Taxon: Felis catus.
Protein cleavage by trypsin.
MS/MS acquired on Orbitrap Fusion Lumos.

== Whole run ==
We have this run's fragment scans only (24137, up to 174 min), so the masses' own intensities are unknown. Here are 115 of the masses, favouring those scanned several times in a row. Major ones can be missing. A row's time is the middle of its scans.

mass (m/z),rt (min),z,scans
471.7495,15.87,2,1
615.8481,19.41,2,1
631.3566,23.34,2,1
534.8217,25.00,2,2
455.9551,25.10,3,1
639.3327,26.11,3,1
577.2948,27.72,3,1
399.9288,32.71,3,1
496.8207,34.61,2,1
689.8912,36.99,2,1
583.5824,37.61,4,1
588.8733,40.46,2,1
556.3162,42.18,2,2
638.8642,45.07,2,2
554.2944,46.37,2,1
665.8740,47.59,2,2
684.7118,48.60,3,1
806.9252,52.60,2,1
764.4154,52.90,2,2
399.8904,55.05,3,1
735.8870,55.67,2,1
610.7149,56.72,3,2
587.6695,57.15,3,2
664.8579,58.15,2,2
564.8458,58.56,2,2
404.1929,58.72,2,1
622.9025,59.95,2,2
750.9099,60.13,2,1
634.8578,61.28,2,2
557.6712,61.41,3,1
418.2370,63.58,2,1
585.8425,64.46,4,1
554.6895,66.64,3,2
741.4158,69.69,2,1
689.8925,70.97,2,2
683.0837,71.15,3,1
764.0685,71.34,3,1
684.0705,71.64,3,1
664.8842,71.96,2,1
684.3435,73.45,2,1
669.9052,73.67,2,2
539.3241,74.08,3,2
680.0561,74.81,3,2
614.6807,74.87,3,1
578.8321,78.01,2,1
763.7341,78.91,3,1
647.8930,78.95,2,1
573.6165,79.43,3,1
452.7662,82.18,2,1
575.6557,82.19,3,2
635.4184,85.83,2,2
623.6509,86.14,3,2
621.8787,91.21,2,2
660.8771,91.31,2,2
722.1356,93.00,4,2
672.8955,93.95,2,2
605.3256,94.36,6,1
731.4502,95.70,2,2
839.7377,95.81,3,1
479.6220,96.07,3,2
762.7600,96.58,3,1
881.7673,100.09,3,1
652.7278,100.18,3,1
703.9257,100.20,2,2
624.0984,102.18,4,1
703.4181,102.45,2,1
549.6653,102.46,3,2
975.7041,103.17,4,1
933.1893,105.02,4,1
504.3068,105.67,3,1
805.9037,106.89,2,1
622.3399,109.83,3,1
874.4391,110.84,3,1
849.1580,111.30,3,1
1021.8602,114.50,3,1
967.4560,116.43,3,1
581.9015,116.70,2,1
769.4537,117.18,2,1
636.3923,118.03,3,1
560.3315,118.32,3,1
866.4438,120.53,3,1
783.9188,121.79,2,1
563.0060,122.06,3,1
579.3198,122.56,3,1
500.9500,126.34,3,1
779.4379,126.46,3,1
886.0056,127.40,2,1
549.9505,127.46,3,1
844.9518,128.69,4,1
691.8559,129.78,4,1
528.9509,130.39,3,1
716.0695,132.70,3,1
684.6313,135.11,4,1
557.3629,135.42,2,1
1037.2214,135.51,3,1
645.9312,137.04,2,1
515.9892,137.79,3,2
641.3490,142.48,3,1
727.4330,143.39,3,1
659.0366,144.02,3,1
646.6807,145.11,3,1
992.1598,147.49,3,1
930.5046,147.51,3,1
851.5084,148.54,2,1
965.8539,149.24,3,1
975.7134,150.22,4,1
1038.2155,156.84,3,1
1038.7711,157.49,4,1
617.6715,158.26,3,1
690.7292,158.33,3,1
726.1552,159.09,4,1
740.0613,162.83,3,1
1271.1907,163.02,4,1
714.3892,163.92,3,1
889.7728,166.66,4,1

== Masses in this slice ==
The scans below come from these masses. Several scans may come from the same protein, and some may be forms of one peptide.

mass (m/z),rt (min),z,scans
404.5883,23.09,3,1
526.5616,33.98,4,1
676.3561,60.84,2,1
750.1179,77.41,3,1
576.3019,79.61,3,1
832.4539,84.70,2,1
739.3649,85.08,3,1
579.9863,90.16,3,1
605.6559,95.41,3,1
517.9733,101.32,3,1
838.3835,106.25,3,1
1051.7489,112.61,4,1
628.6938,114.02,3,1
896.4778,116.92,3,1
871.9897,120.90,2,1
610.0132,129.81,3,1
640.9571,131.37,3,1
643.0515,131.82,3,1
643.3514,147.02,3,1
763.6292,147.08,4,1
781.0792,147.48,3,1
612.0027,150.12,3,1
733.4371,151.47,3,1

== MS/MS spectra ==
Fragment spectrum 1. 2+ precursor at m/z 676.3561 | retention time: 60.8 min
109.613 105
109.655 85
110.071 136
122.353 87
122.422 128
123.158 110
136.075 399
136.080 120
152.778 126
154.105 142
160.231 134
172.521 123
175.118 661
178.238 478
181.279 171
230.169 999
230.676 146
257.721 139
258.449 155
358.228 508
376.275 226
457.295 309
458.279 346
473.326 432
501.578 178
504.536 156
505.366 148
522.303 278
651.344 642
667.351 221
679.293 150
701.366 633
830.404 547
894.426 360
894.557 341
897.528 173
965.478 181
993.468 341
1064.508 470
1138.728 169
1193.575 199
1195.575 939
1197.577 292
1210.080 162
Ion assignments: y1 +R 175.118; y4 +YAL 522.303; y5 +E 651.344; y7 +QD 894.426; b2 +(tmt)-LD 458.279; b4 +QD 701.366; b5 +E 830.404; b6 +Y 993.468; b7 +A 1064.508; a6 965.478; parent-H2O++ 667.351; imm. Y 136.075; tag ion 230.169
Proposed peptide: (tmt)-LDQDEYALR
Assignment confidence: secure, 99%
From: Trifunctional enzyme subunit beta, mitochondrial (HADHB, A0ABI7XL76)

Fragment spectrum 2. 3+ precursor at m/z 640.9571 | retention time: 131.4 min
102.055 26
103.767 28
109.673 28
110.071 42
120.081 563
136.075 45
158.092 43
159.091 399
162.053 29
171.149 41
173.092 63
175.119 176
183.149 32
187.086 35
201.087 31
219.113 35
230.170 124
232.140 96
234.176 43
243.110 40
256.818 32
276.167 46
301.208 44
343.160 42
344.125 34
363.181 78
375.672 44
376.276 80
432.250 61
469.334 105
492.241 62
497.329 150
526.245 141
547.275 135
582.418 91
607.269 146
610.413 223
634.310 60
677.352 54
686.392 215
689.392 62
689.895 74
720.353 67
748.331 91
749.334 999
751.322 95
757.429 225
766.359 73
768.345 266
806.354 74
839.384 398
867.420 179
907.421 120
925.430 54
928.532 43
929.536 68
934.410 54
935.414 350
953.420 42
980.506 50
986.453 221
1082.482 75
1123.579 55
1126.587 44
Ion assignments: y1 +R 175.119; y2 +G 232.140; y3 +M 363.181; y4 +Y 526.245; y6 +QN 768.345; y7 +A 839.384; y8 +F 986.453; b1 +(tmt)-A 301.208; b2 +M 432.250; b3 +D 547.275; b4 +S 634.310; b5 +D 749.334; b6 +W 935.414; b7 +F 1082.482; y1-NH3 158.092; y6-NH3 751.322; a6 907.421; internal FA 219.113; internal QN 243.110; imm. F 120.081; imm. Y 136.075; imm. W 159.091; tag ion 230.170
Proposed peptide: (tmt)-AMDSDWFAQNYMGR
Assignment confidence: secure, 99%
From: Trifunctional enzyme subunit beta, mitochondrial (HADHB, A0ABI7XL76)
Probable co-eluting peptide: (tmt)-VVEEAPSIFLDSETR, charge 3, m/z 641.01; its peaks: y2 276.167; y4 492.241; y5 607.269; b4 686.392; y6 720.353; b5 757.429; y7 867.420; y8 980.506

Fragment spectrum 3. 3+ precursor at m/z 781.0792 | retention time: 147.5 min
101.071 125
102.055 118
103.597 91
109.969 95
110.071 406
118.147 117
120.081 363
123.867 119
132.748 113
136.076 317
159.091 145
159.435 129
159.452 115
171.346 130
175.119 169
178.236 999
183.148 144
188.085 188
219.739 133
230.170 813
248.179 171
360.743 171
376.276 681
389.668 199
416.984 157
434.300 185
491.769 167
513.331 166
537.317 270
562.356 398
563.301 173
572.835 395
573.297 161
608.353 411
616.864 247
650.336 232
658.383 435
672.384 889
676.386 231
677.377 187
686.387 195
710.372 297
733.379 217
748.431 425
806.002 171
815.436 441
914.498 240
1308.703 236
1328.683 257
Ion assignments: no assignments
Proposed peptide: no confident match

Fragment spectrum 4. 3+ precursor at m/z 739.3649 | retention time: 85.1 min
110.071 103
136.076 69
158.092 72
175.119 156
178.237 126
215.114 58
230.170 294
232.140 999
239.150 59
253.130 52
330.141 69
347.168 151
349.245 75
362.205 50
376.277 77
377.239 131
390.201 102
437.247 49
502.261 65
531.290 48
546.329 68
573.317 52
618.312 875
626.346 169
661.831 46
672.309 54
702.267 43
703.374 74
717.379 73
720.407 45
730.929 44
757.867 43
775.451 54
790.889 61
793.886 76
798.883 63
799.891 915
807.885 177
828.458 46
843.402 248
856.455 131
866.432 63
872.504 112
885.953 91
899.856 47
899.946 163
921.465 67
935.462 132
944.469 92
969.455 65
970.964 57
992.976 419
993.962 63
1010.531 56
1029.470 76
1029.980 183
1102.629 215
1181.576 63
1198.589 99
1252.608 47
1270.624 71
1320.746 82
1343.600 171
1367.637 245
Ion assignments: y1 +R 175.119; y2 +G 232.140; y3 +N(deam) 347.168; y5 +LA 531.290; y7 +TA 703.374; y8 +Y 866.432; y12 1343.600; y12++ 672.309; y14++ +VR 799.891; b1 +(tmt)-C(cam) 390.201; b3 +ID 618.312; b4 +V 717.379; b5++ +R 437.247; b11++ 807.885; b12++ +A 843.402; b13++ +L 899.946; b14++ +A 935.462; b15++ +N(deam) 992.976; y1-NH3 158.092; y2-NH3 215.114; y3-NH3 330.141; y14-H2O++ 790.889; b5-NH3 856.455; b7-NH3 1010.531; b11-H2O++ 798.883; a1 362.205; imm. Y 136.076; tag ion 230.170
Proposed peptide: (tmt)-C(cam)IDVRPGYC(cam)YTALAN(deam)GR
Assignment confidence: secure, 99%
From: Fibrillin 1 (FBN1, A0ABI7XLN5)

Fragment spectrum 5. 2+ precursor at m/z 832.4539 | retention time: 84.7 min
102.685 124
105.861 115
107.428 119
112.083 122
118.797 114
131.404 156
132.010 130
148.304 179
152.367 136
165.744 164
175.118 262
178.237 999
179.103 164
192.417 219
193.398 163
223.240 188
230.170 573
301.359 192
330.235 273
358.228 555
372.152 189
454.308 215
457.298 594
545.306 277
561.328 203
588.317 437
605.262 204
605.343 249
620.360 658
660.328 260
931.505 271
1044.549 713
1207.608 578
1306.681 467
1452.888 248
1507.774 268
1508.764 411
Ion assignments: y1 +R 175.118; y5 605.343; y9 1044.549; y10 +Y 1207.608; y11 +V 1306.681; b1 +(tmt)-Q 358.228; b2 +V 457.298; b3 +Y 620.360; b6 +PDV 931.505; y5-NH3 588.317; a1 330.235; tag ion 230.170
Proposed peptide: (tmt)-QVYPDVQPGYLR
Assignment confidence: secure, 99%
From: Growth factor receptor bound protein 10 (GRB10, A0ABI7X492)

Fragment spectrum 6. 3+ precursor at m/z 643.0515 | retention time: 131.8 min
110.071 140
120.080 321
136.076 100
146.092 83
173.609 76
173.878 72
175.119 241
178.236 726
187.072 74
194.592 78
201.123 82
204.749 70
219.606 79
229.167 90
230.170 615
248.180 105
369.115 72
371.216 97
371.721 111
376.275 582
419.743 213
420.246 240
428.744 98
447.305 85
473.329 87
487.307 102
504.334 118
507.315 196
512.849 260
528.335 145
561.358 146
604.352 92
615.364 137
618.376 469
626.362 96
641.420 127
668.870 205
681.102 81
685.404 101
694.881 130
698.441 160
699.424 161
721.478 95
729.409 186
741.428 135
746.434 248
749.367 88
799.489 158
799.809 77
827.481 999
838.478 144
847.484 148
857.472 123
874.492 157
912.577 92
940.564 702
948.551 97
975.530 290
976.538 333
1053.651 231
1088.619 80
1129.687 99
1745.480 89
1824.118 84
Ion assignments: y1 +K(tmt) 376.275; y2 +Q 504.334; y3 +G 561.358; y4 +G 618.376; y5 +Q 746.434; y6 +Q 874.492; y9++ +ELI 615.364; b3 +(tmt)-LGQ 528.335; b4 +L 641.420; b5 +G 698.441; b6 +E 827.481; b7 +L 940.564; b8 +I 1053.651; y2-NH3 487.307; y5-NH3 729.409; y6-NH3 857.472; a6 799.489; a7 912.577; tag ion 230.170
Proposed peptide: (tmt)-LGQLGELIQQGGQK(tmt)
Assignment confidence: secure, 99%
From: Cathelicidin antimicrobial peptide C-terminal domain-containing protein (CAMP, A0ABI8AQL2)

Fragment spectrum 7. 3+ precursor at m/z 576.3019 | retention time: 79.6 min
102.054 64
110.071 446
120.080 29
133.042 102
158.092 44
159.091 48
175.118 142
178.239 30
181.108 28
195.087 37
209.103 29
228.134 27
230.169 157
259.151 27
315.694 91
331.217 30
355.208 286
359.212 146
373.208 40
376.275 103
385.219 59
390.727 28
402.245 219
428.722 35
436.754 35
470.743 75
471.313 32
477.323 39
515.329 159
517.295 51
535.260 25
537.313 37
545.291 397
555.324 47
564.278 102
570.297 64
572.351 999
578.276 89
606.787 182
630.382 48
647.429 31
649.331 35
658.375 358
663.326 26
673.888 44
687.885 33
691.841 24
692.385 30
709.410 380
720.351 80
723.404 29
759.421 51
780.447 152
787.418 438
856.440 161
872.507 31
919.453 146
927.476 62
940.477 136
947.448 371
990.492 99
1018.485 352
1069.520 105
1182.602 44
Ion assignments: y1 +R 175.118; y4 +GGI 402.245; y5 +I 515.329; y6 +G 572.351; y7 +H 709.410; y7++ 355.208; y8 +A 780.447; y8++ 390.727; y9 +C(cam) 940.477; y9++ 470.743; y10 +E 1069.520; y10++ 535.260; y11 +I 1182.602; b1 +(tmt)-E 359.212; b2 +W 545.291; b3 +I 658.375; b4 +E 787.418; b5 +C(cam) 947.448; b6 +A 1018.485; b7++ +H 578.276; b8++ +G 606.787; b9++ +I 663.326; b10++ +G 691.841; b11++ +G 720.351; y1-NH3 158.092; y4-NH3 385.219; y6-NH3 555.324; y7-NH3 692.385; a1 331.217; a2 517.295; a3 630.382; a4 759.421; a5 919.453; a6 990.492; parent-H2O+++ 570.297; internal AH-CO 181.108; internal HG 195.087; internal AH 209.103; internal GIG 228.134; imm. E 102.054; imm. H 110.071; imm. C(cam) 133.042; imm. W 159.091; tag ion 230.169
Proposed peptide: (tmt)-EWIEC(cam)AHGIGGIR
Assignment confidence: secure, 99%
From: NADH dehydrogenase [ubiquinone] iron-sulfur protein 5 (NDUFS5, A0ABI8AEE7)

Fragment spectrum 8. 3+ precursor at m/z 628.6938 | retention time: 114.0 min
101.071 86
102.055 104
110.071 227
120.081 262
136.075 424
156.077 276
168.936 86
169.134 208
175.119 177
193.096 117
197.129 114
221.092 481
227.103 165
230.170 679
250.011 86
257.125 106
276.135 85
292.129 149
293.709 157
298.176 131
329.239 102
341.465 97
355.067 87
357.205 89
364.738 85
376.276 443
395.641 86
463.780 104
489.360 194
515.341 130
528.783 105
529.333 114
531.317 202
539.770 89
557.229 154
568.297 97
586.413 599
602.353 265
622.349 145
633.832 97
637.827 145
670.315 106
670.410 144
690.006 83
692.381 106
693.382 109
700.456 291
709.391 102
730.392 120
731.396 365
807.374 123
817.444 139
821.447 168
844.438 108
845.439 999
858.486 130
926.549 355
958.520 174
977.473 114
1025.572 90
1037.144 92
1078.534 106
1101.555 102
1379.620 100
Ion assignments: y1 +K(tmt) 376.276; y2 +L 489.360; y3 +P 586.413; y3++ 293.709; y4 +N 700.456; y6 +PE 926.549; y6++ 463.780; b1 +(tmt)-V 329.239; b3 +MA 531.317; b4 +A 602.353; b5 +E 731.396; b6 +N 845.439; b7 +I 958.520; a6 817.444; imm. E 102.055; tag ion 230.170
Proposed peptide: (tmt)-VMAAENIPENPLK(tmt)
Assignment confidence: secure, 99%
From: Signal transducer and activator of transcription (STAT1, A0ABI7ZKF4)

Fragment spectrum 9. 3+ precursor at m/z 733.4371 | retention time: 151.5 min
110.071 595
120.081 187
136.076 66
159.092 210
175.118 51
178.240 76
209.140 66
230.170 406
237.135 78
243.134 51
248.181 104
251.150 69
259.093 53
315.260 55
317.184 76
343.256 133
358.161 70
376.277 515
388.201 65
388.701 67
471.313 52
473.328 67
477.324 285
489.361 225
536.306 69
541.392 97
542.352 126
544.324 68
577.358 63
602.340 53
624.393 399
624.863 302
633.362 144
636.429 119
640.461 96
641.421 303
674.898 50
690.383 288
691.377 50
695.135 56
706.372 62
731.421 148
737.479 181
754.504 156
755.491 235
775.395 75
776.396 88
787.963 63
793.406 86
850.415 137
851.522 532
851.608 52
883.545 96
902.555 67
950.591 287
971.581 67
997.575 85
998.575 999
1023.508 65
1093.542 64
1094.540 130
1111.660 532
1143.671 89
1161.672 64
Ion assignments: y1 +K(tmt) 376.277; y2 +T 477.324; y3 +F 624.393; y4 +L 737.479; y5 +N 851.522; y6 +V 950.591; y7++ +H 544.324; b1 +(tmt)-L 343.256; b2 +Q 471.313; b3 +A 542.352; b4 +V 641.421; b5 +L 754.504; b6 +E 883.545; b7 +D 998.575; b8 +I 1111.660; b9++ +H 624.863; b11++ +VN 731.421; b12++ +L 787.963; a1 315.260; internal HV-CO 209.140; internal HV 237.135; internal LE 243.134; internal IH 251.150; internal LED 358.161; imm. H 110.071; imm. F 120.081; tag ion 230.170
Proposed peptide: (tmt)-LQAVLEDIHVNLFTK(tmt)
Assignment confidence: secure, 99%
From: Glutamate--tRNA ligase (EPRS1, A0ABI7W2Q3)

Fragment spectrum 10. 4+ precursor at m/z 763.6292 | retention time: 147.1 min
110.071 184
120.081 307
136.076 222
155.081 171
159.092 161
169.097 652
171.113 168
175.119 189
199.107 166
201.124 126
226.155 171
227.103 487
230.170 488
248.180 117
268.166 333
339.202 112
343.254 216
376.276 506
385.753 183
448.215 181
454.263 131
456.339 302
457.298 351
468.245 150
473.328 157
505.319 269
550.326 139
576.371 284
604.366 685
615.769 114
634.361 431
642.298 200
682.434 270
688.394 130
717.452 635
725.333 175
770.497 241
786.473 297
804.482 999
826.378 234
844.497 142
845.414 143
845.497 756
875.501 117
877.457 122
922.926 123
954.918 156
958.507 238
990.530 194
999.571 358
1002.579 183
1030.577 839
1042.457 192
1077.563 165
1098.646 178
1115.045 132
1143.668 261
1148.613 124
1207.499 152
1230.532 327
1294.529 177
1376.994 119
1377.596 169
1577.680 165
Ion assignments: y1 +R 175.119; y4 +SAD 448.215; y6 +GH 642.298; y11 1207.499; y12 +S 1294.529; y18++ 954.918; b1 +(tmt)-L 343.254; b2 +N 457.298; b3 +F 604.366; b4 +L 717.452; b5 +S 804.482; b7 +PE 1030.577; b8 +L 1143.668; y7-CH4SO 725.333; y8-CH4SO 826.378; y10-CH4SO 1042.457; y12-CH4SO 1230.532; y13-CH4SO 1377.596; y15-CH4SO 1577.680; y18-CH4SO++ 922.926; b5-H2O 786.473; a3 576.371; a7 1002.579; internal PAV 268.166; internal PAVA 339.202; internal PAVAE 468.245; imm. H 110.071; imm. F 120.081; tag ion 230.170
Proposed peptide: (tmt)-LNFLSPELPAVAEFSTSETM(ox)GHSADR
Assignment confidence: probable, 90%
From: Trifunctional enzyme subunit beta, mitochondrial (HADHB, A0ABI7XL76)

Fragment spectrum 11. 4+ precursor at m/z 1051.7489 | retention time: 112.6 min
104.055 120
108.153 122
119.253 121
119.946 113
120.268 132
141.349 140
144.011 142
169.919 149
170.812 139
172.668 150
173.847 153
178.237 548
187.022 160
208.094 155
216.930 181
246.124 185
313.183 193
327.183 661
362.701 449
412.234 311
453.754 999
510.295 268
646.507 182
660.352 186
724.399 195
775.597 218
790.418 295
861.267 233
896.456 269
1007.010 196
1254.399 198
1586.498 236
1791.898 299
Ion assignments: y11++ 790.418; y13 +PD 1791.898; y13++ 896.456; b5++ 327.183; b6 +A 724.399; b6++ 362.701; b7++ +V 412.234; b8-H2O++ 453.754; b9-H2O++ 510.295
Proposed peptide: (tmt)-ASAGHAVTIAQDDGGADDWETDPDFVNDVSEK(tmt)EQR
Assignment confidence: uncertain, 60%
From: SH3 domain-containing protein (CTTN, A0ABI8AHT1), if the peptide is right

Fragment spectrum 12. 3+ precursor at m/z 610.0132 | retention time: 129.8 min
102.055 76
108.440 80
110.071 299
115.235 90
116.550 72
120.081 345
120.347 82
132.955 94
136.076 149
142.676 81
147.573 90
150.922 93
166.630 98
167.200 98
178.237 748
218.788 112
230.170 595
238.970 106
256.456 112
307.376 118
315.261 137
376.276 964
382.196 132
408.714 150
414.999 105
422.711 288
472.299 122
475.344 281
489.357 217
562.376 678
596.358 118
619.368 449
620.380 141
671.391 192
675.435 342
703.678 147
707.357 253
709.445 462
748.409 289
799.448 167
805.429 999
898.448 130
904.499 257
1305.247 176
Ion assignments: y1 +K(tmt) 376.276; y2 +V 475.344; y3 +S 562.376; y4 +F 709.445; b3 +(tmt)-EFI 619.368; b4 +E 748.409; b5 +G 805.429; b6 +V 904.499; imm. E 102.055; imm. F 120.081; tag ion 230.170
Proposed peptide: (tmt)-EFIEGVSQFSVK(tmt)
Assignment confidence: secure, 98%
From: Protein phosphatase 3 regulatory subunit B, alpha (PPP3R1, A0ABI7YZ23)

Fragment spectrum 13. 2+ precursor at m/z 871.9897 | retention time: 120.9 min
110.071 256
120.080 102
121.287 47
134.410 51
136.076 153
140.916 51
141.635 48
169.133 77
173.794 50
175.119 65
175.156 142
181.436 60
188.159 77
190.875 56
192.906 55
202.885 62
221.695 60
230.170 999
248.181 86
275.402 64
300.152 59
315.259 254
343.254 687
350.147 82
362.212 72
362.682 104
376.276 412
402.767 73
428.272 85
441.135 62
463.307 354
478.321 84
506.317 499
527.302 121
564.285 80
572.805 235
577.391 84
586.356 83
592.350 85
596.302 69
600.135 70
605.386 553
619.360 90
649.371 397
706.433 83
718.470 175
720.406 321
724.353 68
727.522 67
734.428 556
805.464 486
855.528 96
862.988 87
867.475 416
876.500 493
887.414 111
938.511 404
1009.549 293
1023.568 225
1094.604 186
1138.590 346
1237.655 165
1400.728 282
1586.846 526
Ion assignments: y1 +K(tmt) 376.276; y2 +S 463.307; y3 +E 592.350; y4 +G 649.371; y5 +A 720.406; y6 +F 867.475; y7 +A 938.511; y8 +A 1009.549; y9 +E 1138.590; y10 +V 1237.655; y11 +Y 1400.728; b1 +(tmt)-L 343.254; b2 +Y 506.317; b3 +V 605.386; b4 +E 734.428; b5 +A 805.464; b6 +A 876.500; b7 +F 1023.568; b8 +A 1094.604; a1 315.259; a2 478.321; a3 577.391; a4 706.433; parent-H2O++ 862.988; internal VEA 300.152; imm. F 120.080; imm. Y 136.076; tag ion 230.170
Proposed peptide: (tmt)-LYVEAAFAGESK(tmt)
Assignment confidence: secure, 99%
From: Neprilysin (MME, A0ABI7WS94)

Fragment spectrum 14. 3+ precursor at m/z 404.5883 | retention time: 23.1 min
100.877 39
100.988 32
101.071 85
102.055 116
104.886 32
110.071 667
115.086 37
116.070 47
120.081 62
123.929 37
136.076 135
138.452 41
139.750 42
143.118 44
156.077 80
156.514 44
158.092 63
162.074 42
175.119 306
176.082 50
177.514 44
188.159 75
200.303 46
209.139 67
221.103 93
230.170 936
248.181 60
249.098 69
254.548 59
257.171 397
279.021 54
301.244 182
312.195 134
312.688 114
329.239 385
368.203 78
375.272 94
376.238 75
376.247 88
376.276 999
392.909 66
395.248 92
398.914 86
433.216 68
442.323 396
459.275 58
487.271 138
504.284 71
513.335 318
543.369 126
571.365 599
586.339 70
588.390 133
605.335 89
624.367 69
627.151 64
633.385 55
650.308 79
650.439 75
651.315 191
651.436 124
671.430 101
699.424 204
Ion assignments: y1 +K(tmt) 376.276; y2 +H 513.335; y2++ 257.171; b1 +(tmt)-V 329.239; b5 699.424; a1 301.244; a5 671.430; parent-NH3+++ 398.914; imm. H 110.071; tag ion 230.170
Proposed peptide: (tmt)-VSPSVHK(tmt)
Assignment confidence: favoured, 65%
From: Histone deacetylase (HDAC4, A0ABI7WY27), if the peptide is right

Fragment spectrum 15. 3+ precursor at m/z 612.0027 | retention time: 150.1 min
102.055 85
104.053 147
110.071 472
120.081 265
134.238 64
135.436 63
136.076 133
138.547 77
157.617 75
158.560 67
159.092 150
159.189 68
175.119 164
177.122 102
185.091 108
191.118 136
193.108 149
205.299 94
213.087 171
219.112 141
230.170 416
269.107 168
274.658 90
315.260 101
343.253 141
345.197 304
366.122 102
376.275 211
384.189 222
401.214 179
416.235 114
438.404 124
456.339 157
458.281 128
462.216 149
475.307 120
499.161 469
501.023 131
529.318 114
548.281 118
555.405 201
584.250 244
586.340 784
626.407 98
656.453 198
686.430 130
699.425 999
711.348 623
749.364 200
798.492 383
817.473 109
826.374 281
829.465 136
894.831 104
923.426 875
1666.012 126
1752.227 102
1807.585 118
Ion assignments: y1 +R 175.119; y3 +PE 401.214; y4 +F 548.281; y5 +Y 711.348; y6 +D 826.374; y7 +P 923.426; y7++ 462.216; b1 +(tmt)-D 345.197; b2 +L 458.281; b3 +Q 586.340; b4 +L 699.425; b5 +V 798.492; y3-NH3 384.189; internal PD-CO 185.091; internal PD 213.087; imm. E 102.055; imm. F 120.081; imm. Y 136.076; tag ion 230.170
Proposed peptide: (tmt)-DLQLVLPDYFPER
Assignment confidence: secure, 99%
From: BTB domain-containing protein (KCTD12, A0ABI7WJX0)

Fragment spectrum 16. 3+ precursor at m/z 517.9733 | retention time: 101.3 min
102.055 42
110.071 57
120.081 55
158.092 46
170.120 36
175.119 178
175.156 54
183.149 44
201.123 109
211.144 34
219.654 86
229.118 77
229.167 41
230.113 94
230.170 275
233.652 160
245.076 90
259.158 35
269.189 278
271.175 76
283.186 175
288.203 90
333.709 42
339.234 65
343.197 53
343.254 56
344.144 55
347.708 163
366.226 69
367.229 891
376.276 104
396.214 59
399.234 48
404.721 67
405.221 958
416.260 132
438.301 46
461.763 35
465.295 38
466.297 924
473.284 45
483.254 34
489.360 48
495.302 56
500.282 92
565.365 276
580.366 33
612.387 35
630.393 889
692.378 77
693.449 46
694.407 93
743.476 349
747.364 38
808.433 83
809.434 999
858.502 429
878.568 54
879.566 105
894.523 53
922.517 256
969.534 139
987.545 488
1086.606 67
Ion assignments: y1 +R 175.119; y2 +I 288.203; y3 +Q 416.260; y4++ +T 259.158; y5 +I 630.393; y6 +L 743.476; y7 +D 858.502; y8 +E 987.545; y9 +V 1086.606; b1 +(tmt)-H 367.229; b2 +V 466.297; b2++ 233.652; b3 +V 565.365; b3++ 283.186; b4 +E 694.407; b4++ 347.708; b5 +D 809.434; b5++ 405.221; b6 +L 922.517; b6++ 461.763; y1-NH3 158.092; y2-NH3 271.175; y3-NH3 399.234; y4-NH3 500.282; y5-H2O 612.387; y8-H2O 969.534; b5-H2O++ 396.214; a1 339.234; a2 438.301; a6 894.523; internal VE-CO 201.123; internal VE 229.118; internal TQ 230.113; internal ED 245.076; internal ITQ 343.197; internal VED 344.144; imm. E 102.055; imm. H 110.071; tag ion 230.170
Proposed peptide: (tmt)-HVVEDLITQIR
Assignment confidence: secure, 99%
From: Neprilysin (MME, A0ABI7WS94)

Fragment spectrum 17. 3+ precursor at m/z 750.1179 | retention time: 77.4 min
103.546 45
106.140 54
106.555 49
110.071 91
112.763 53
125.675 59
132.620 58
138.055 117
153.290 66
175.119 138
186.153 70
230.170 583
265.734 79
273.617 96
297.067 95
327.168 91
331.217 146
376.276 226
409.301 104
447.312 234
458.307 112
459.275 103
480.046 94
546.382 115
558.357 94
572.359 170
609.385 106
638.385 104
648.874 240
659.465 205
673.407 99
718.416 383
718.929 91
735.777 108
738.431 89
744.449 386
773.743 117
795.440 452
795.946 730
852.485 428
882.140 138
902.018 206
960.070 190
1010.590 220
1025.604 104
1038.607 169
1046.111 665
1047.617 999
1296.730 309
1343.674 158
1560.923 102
Ion assignments: y1 +K(tmt) 376.276; y2 +A 447.312; y3 +V 546.382; y4 +L 659.465; b1 +(tmt)-T 331.217; b3 +AG 459.275; b5++ +VK(tmt) 458.307; b7++ +VE 572.359; b9++ +TT 673.407; b11++ +ED 795.440; tag ion 230.170; b11++ M+1 795.946
Proposed peptide: (tmt)-TAGVK(tmt)VETTEDLVAK(tmt)
Assignment confidence: secure, 99%
From: Electron transfer flavoprotein subunit beta (Etfb, M3VZA6)

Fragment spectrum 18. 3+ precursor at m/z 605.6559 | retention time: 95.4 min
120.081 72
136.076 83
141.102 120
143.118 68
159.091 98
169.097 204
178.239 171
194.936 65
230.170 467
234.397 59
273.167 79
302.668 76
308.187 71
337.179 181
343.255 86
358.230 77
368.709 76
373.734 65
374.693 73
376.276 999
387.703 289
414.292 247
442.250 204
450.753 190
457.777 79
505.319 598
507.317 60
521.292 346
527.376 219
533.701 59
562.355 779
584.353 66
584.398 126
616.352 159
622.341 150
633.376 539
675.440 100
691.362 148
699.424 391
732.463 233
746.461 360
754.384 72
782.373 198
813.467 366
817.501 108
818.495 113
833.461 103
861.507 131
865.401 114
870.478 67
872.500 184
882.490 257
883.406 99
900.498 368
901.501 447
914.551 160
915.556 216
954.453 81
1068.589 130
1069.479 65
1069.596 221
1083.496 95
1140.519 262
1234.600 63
Ion assignments: y1 +K(tmt) 376.276; y2 +W 562.355; y3 +I 675.440; y4 +G 732.463; y5 +E 861.507; b2 +(tmt)-GA 358.230; b3 +Y 521.292; b4 +T 622.341; b5 +C(cam) 782.373; b6 +T 883.406; b7 +A 954.453; b8 +E 1083.496; b9 +G 1140.519; y2-NH3++ 273.167; b6-H2O 865.401; imm. Y 136.076; imm. W 159.091; tag ion 230.170
Proposed peptide: (tmt)-GAYTC(cam)TAEGIWK(tmt)
Assignment confidence: secure, 99%
From: complement subcomponent C1r (C1R, A0ABI7YST5)
Probable co-eluting peptide: (tmt)-LALGDNSPALQEK(tmt), charge 3, m/z 605.35; its peaks: b2 414.292; y2 505.319; b3 527.376; b4 584.398; y3 633.376; b5 699.424; y4 746.461; b6 813.467; y5 817.501; b7 900.498; y6 914.551; b9 1068.589

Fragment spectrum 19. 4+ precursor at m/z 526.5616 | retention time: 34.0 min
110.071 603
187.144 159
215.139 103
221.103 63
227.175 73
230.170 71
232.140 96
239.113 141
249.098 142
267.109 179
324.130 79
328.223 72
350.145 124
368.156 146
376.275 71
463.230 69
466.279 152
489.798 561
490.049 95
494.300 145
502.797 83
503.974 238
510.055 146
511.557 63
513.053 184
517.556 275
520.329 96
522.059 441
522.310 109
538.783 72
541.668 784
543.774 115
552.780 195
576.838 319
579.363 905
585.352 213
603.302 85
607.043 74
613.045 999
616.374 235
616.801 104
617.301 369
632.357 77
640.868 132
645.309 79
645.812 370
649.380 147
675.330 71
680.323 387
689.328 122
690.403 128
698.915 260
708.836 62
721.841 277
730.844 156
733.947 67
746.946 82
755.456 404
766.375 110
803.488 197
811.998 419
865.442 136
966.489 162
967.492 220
Ion assignments: y2 +GR 232.140; y8++ 585.352; y9++ +Q 649.380; y10++ +V 698.915; y10+++ 466.279; y11++ +L 755.456; y11+++ 503.974; y12++ +L 811.998; y12+++ 541.668; y13+++ +I 579.363; y14+++ +T 613.045; y15++++ +H 494.300; b2 +(ac)-SH 267.109; b3 +T 368.156; y8-NH3++ 576.838; y9-NH3++ 640.868; y10-NH3++ 690.403; y11-NH3++ 746.946; y12-NH3++ 803.488; b2-H2O 249.098; b3-H2O 350.145; b4-H2O 463.230; a2 239.113; parent-H2O++++ 522.059; internal TI-CO 187.144; internal TI 215.139; internal IL 227.175; internal TIL 328.223; imm. H 110.071; tag ion 230.170; parent-H2O++++ M+1 522.310
Proposed peptide: (ac)-SHTILLVQPTK(tmt)RPEGR
Assignment confidence: secure, 99%
From: Enhancer of rudimentary homolog (ERH, A0ABI7XQ66)

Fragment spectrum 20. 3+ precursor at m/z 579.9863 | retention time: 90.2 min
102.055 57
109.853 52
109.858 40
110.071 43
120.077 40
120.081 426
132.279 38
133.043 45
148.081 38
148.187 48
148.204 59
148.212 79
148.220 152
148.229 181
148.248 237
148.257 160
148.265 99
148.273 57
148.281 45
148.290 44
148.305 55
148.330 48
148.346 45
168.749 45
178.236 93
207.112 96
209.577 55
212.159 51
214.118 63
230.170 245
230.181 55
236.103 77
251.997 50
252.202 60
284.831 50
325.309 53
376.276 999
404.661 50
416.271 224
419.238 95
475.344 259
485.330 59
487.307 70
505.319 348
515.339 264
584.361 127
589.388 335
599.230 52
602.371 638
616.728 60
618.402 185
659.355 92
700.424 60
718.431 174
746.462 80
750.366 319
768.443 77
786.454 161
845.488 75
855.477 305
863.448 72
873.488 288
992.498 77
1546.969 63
Ion assignments: y1 +K(tmt) 376.276; y2 +E 505.319; y3 +L 618.402; y4 +Q 746.462; b2 +(tmt)-SV 416.271; b5 +SSC(cam) 750.366; b6 +I 863.448; b7 +E 992.498; y2-H2O 487.307; imm. E 102.055; imm. C(cam) 133.043; tag ion 230.170
Proposed peptide: (tmt)-SVSSC(cam)IEQLEK(tmt)
Assignment confidence: secure, 99%
From: Huntingtin interacting protein 1 (HIP1, A0ABI7WAI4)

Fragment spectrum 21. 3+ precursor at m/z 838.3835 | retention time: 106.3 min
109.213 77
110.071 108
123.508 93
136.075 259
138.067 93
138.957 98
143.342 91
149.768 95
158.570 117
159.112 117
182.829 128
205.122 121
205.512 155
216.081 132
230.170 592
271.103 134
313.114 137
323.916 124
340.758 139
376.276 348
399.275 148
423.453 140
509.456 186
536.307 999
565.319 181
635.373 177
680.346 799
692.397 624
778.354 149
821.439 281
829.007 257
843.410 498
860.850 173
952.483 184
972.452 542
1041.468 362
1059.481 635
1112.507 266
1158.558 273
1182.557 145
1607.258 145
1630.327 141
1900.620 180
Ion assignments: y1 +K(tmt) 376.276; y2 +C(cam) 536.307; y3 +V 635.373; y4 +G 692.397; y5 +E 821.439; y6 +M 952.483; y7 +C(cam) 1112.507; b3 +(tmt)-TYA 565.319; b4 +D 680.346; b5 +Y 843.410; b6 +E 972.452; b7 +S 1059.481; b8 +V 1158.558; b7-H2O 1041.468; imm. Y 136.075; tag ion 230.170
Proposed peptide: (tmt)-TYADYESVNEC(cam)MEGVC(cam)K(tmt)
Assignment confidence: secure, 99%
From: Enhancer of rudimentary homolog (ERH, A0ABI7XQ66)

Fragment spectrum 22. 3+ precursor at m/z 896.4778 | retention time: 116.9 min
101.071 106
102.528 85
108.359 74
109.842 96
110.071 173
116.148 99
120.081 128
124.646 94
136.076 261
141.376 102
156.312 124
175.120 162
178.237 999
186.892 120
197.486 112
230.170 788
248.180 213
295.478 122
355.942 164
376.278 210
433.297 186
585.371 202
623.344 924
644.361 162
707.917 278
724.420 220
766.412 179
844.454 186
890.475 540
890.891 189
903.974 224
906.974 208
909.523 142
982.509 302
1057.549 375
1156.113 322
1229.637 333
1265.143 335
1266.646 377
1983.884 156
Ion assignments: y1 +K(tmt) 376.278; y2 +G 433.297; y4 +YQ 724.420; y7 +GFE 1057.549; y14++ 906.974; y19++ 1156.113; b9++ 623.344; b12++ +QSA 766.412; b14++ +VG 844.454; b16++ +FE 982.509; b4-NH3 644.361; parent-H2O+++ 890.475; imm. Q 101.071; imm. F 120.081; imm. Y 136.076; tag ion 230.170
Proposed peptide: (tmt)-FGVQVDRVDQSAVGFEYQGK(tmt)
Assignment confidence: probable, 90%
From: SH3 domain-containing protein (CTTN, A0ABI8AHT1)

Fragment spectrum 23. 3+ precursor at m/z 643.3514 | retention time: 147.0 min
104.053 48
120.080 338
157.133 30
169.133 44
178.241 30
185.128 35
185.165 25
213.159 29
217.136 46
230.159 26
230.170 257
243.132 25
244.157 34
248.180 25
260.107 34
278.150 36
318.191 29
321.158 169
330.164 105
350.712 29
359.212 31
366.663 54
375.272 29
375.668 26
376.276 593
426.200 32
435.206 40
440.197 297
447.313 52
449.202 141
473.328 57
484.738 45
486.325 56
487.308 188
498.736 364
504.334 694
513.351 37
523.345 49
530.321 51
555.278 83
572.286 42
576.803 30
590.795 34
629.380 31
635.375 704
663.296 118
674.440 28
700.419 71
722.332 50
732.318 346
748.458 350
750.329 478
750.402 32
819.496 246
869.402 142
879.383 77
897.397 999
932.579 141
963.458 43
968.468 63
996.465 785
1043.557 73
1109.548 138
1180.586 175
Ion assignments: y1 +K(tmt) 376.276; y2 +Q 504.334; y3 +M 635.375; y3++ 318.191; y4 +L 748.458; y5 +A 819.496; y6 +L 932.579; b1 +(tmt)-E 359.212; b4 +SGC(cam) 663.296; b5 +S 750.329; b6 +F 897.397; b7 +V 996.465; b8 +L 1109.548; b9 +A 1180.586; y2-H2O 486.325; y2-NH3 487.308; y2-NH3++ 244.157; b5-H2O 732.318; b6-H2O 879.383; a5 722.332; a6 869.402; a7 968.468; internal LA-CO 157.133; internal LA 185.128; internal VL-CO 185.165; internal VL 213.159; internal MQ 260.107; imm. M 104.053; imm. F 120.080; tag ion 230.170
Proposed peptide: (tmt)-ESGC(cam)SFVLALMQK(tmt)
Assignment confidence: secure, 99%
From: Calpain-1 catalytic subunit (IARS1, A0ABI7ZY33)

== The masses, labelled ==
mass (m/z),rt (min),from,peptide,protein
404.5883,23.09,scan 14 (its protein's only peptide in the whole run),(tmt)-VSPSVHK(tmt) (uncertain),"HDAC4, if the peptide is right (rests on one peptide)"
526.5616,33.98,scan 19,(ac)-SHTILLVQPTK(tmt)RPEGR,ERH
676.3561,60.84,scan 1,(tmt)-LDQDEYALR,HADHB
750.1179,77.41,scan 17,(tmt)-TAGVK(tmt)VETTEDLVAK(tmt),Etfb
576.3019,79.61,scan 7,(tmt)-EWIEC(cam)AHGIGGIR,NDUFS5
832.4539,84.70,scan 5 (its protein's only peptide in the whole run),(tmt)-QVYPDVQPGYLR,GRB10 (rests on one peptide)
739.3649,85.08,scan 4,(tmt)-C(cam)IDVRPGYC(cam)YTALAN(deam)GR,FBN1
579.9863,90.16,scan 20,(tmt)-SVSSC(cam)IEQLEK(tmt),HIP1
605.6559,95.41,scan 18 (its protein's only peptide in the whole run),(tmt)-GAYTC(cam)TAEGIWK(tmt),C1R (rests on one peptide)
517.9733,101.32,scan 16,(tmt)-HVVEDLITQIR,MME
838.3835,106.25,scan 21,(tmt)-TYADYESVNEC(cam)MEGVC(cam)K(tmt),ERH
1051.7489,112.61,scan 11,(tmt)-ASAGHAVTIAQDDGGADDWETDPDFVNDVSEK(tmt)EQR (uncertain),"CTTN, if the peptide is right"
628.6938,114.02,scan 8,(tmt)-VMAAENIPENPLK(tmt),STAT1
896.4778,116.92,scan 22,(tmt)-FGVQVDRVDQSAVGFEYQGK(tmt),CTTN
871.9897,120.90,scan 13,(tmt)-LYVEAAFAGESK(tmt),MME
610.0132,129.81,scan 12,(tmt)-EFIEGVSQFSVK(tmt),PPP3R1
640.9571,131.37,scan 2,(tmt)-AMDSDWFAQNYMGR,HADHB
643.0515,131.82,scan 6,(tmt)-LGQLGELIQQGGQK(tmt),CAMP
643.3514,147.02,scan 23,(tmt)-ESGC(cam)SFVLALMQK(tmt),IARS1
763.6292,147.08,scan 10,(tmt)-LNFLSPELPAVAEFSTSETM(ox)GHSADR,HADHB
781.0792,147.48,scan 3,unlabelled,-
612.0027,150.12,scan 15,(tmt)-DLQLVLPDYFPER,KCTD12
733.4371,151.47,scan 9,(tmt)-LQAVLEDIHVNLFTK(tmt),EPRS1

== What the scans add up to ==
- Scans 1, 2 and 10: 3 peptides of Trifunctional enzyme subunit beta, mitochondrial (HADHB, A0ABI7XL76). These scans cover residues 239-264, 274-282 and 427-440 of its 509 residues.
- Scans 13 and 16: 2 peptides of Neprilysin (MME, A0ABI7WS94). These scans cover residues 425-447 of its 749 residues.
- Scans 19 and 21: 2 peptides of Enhancer of rudimentary homolog (ERH, A0ABI7XQ66). These scans cover residues 54-86 of its 156 residues.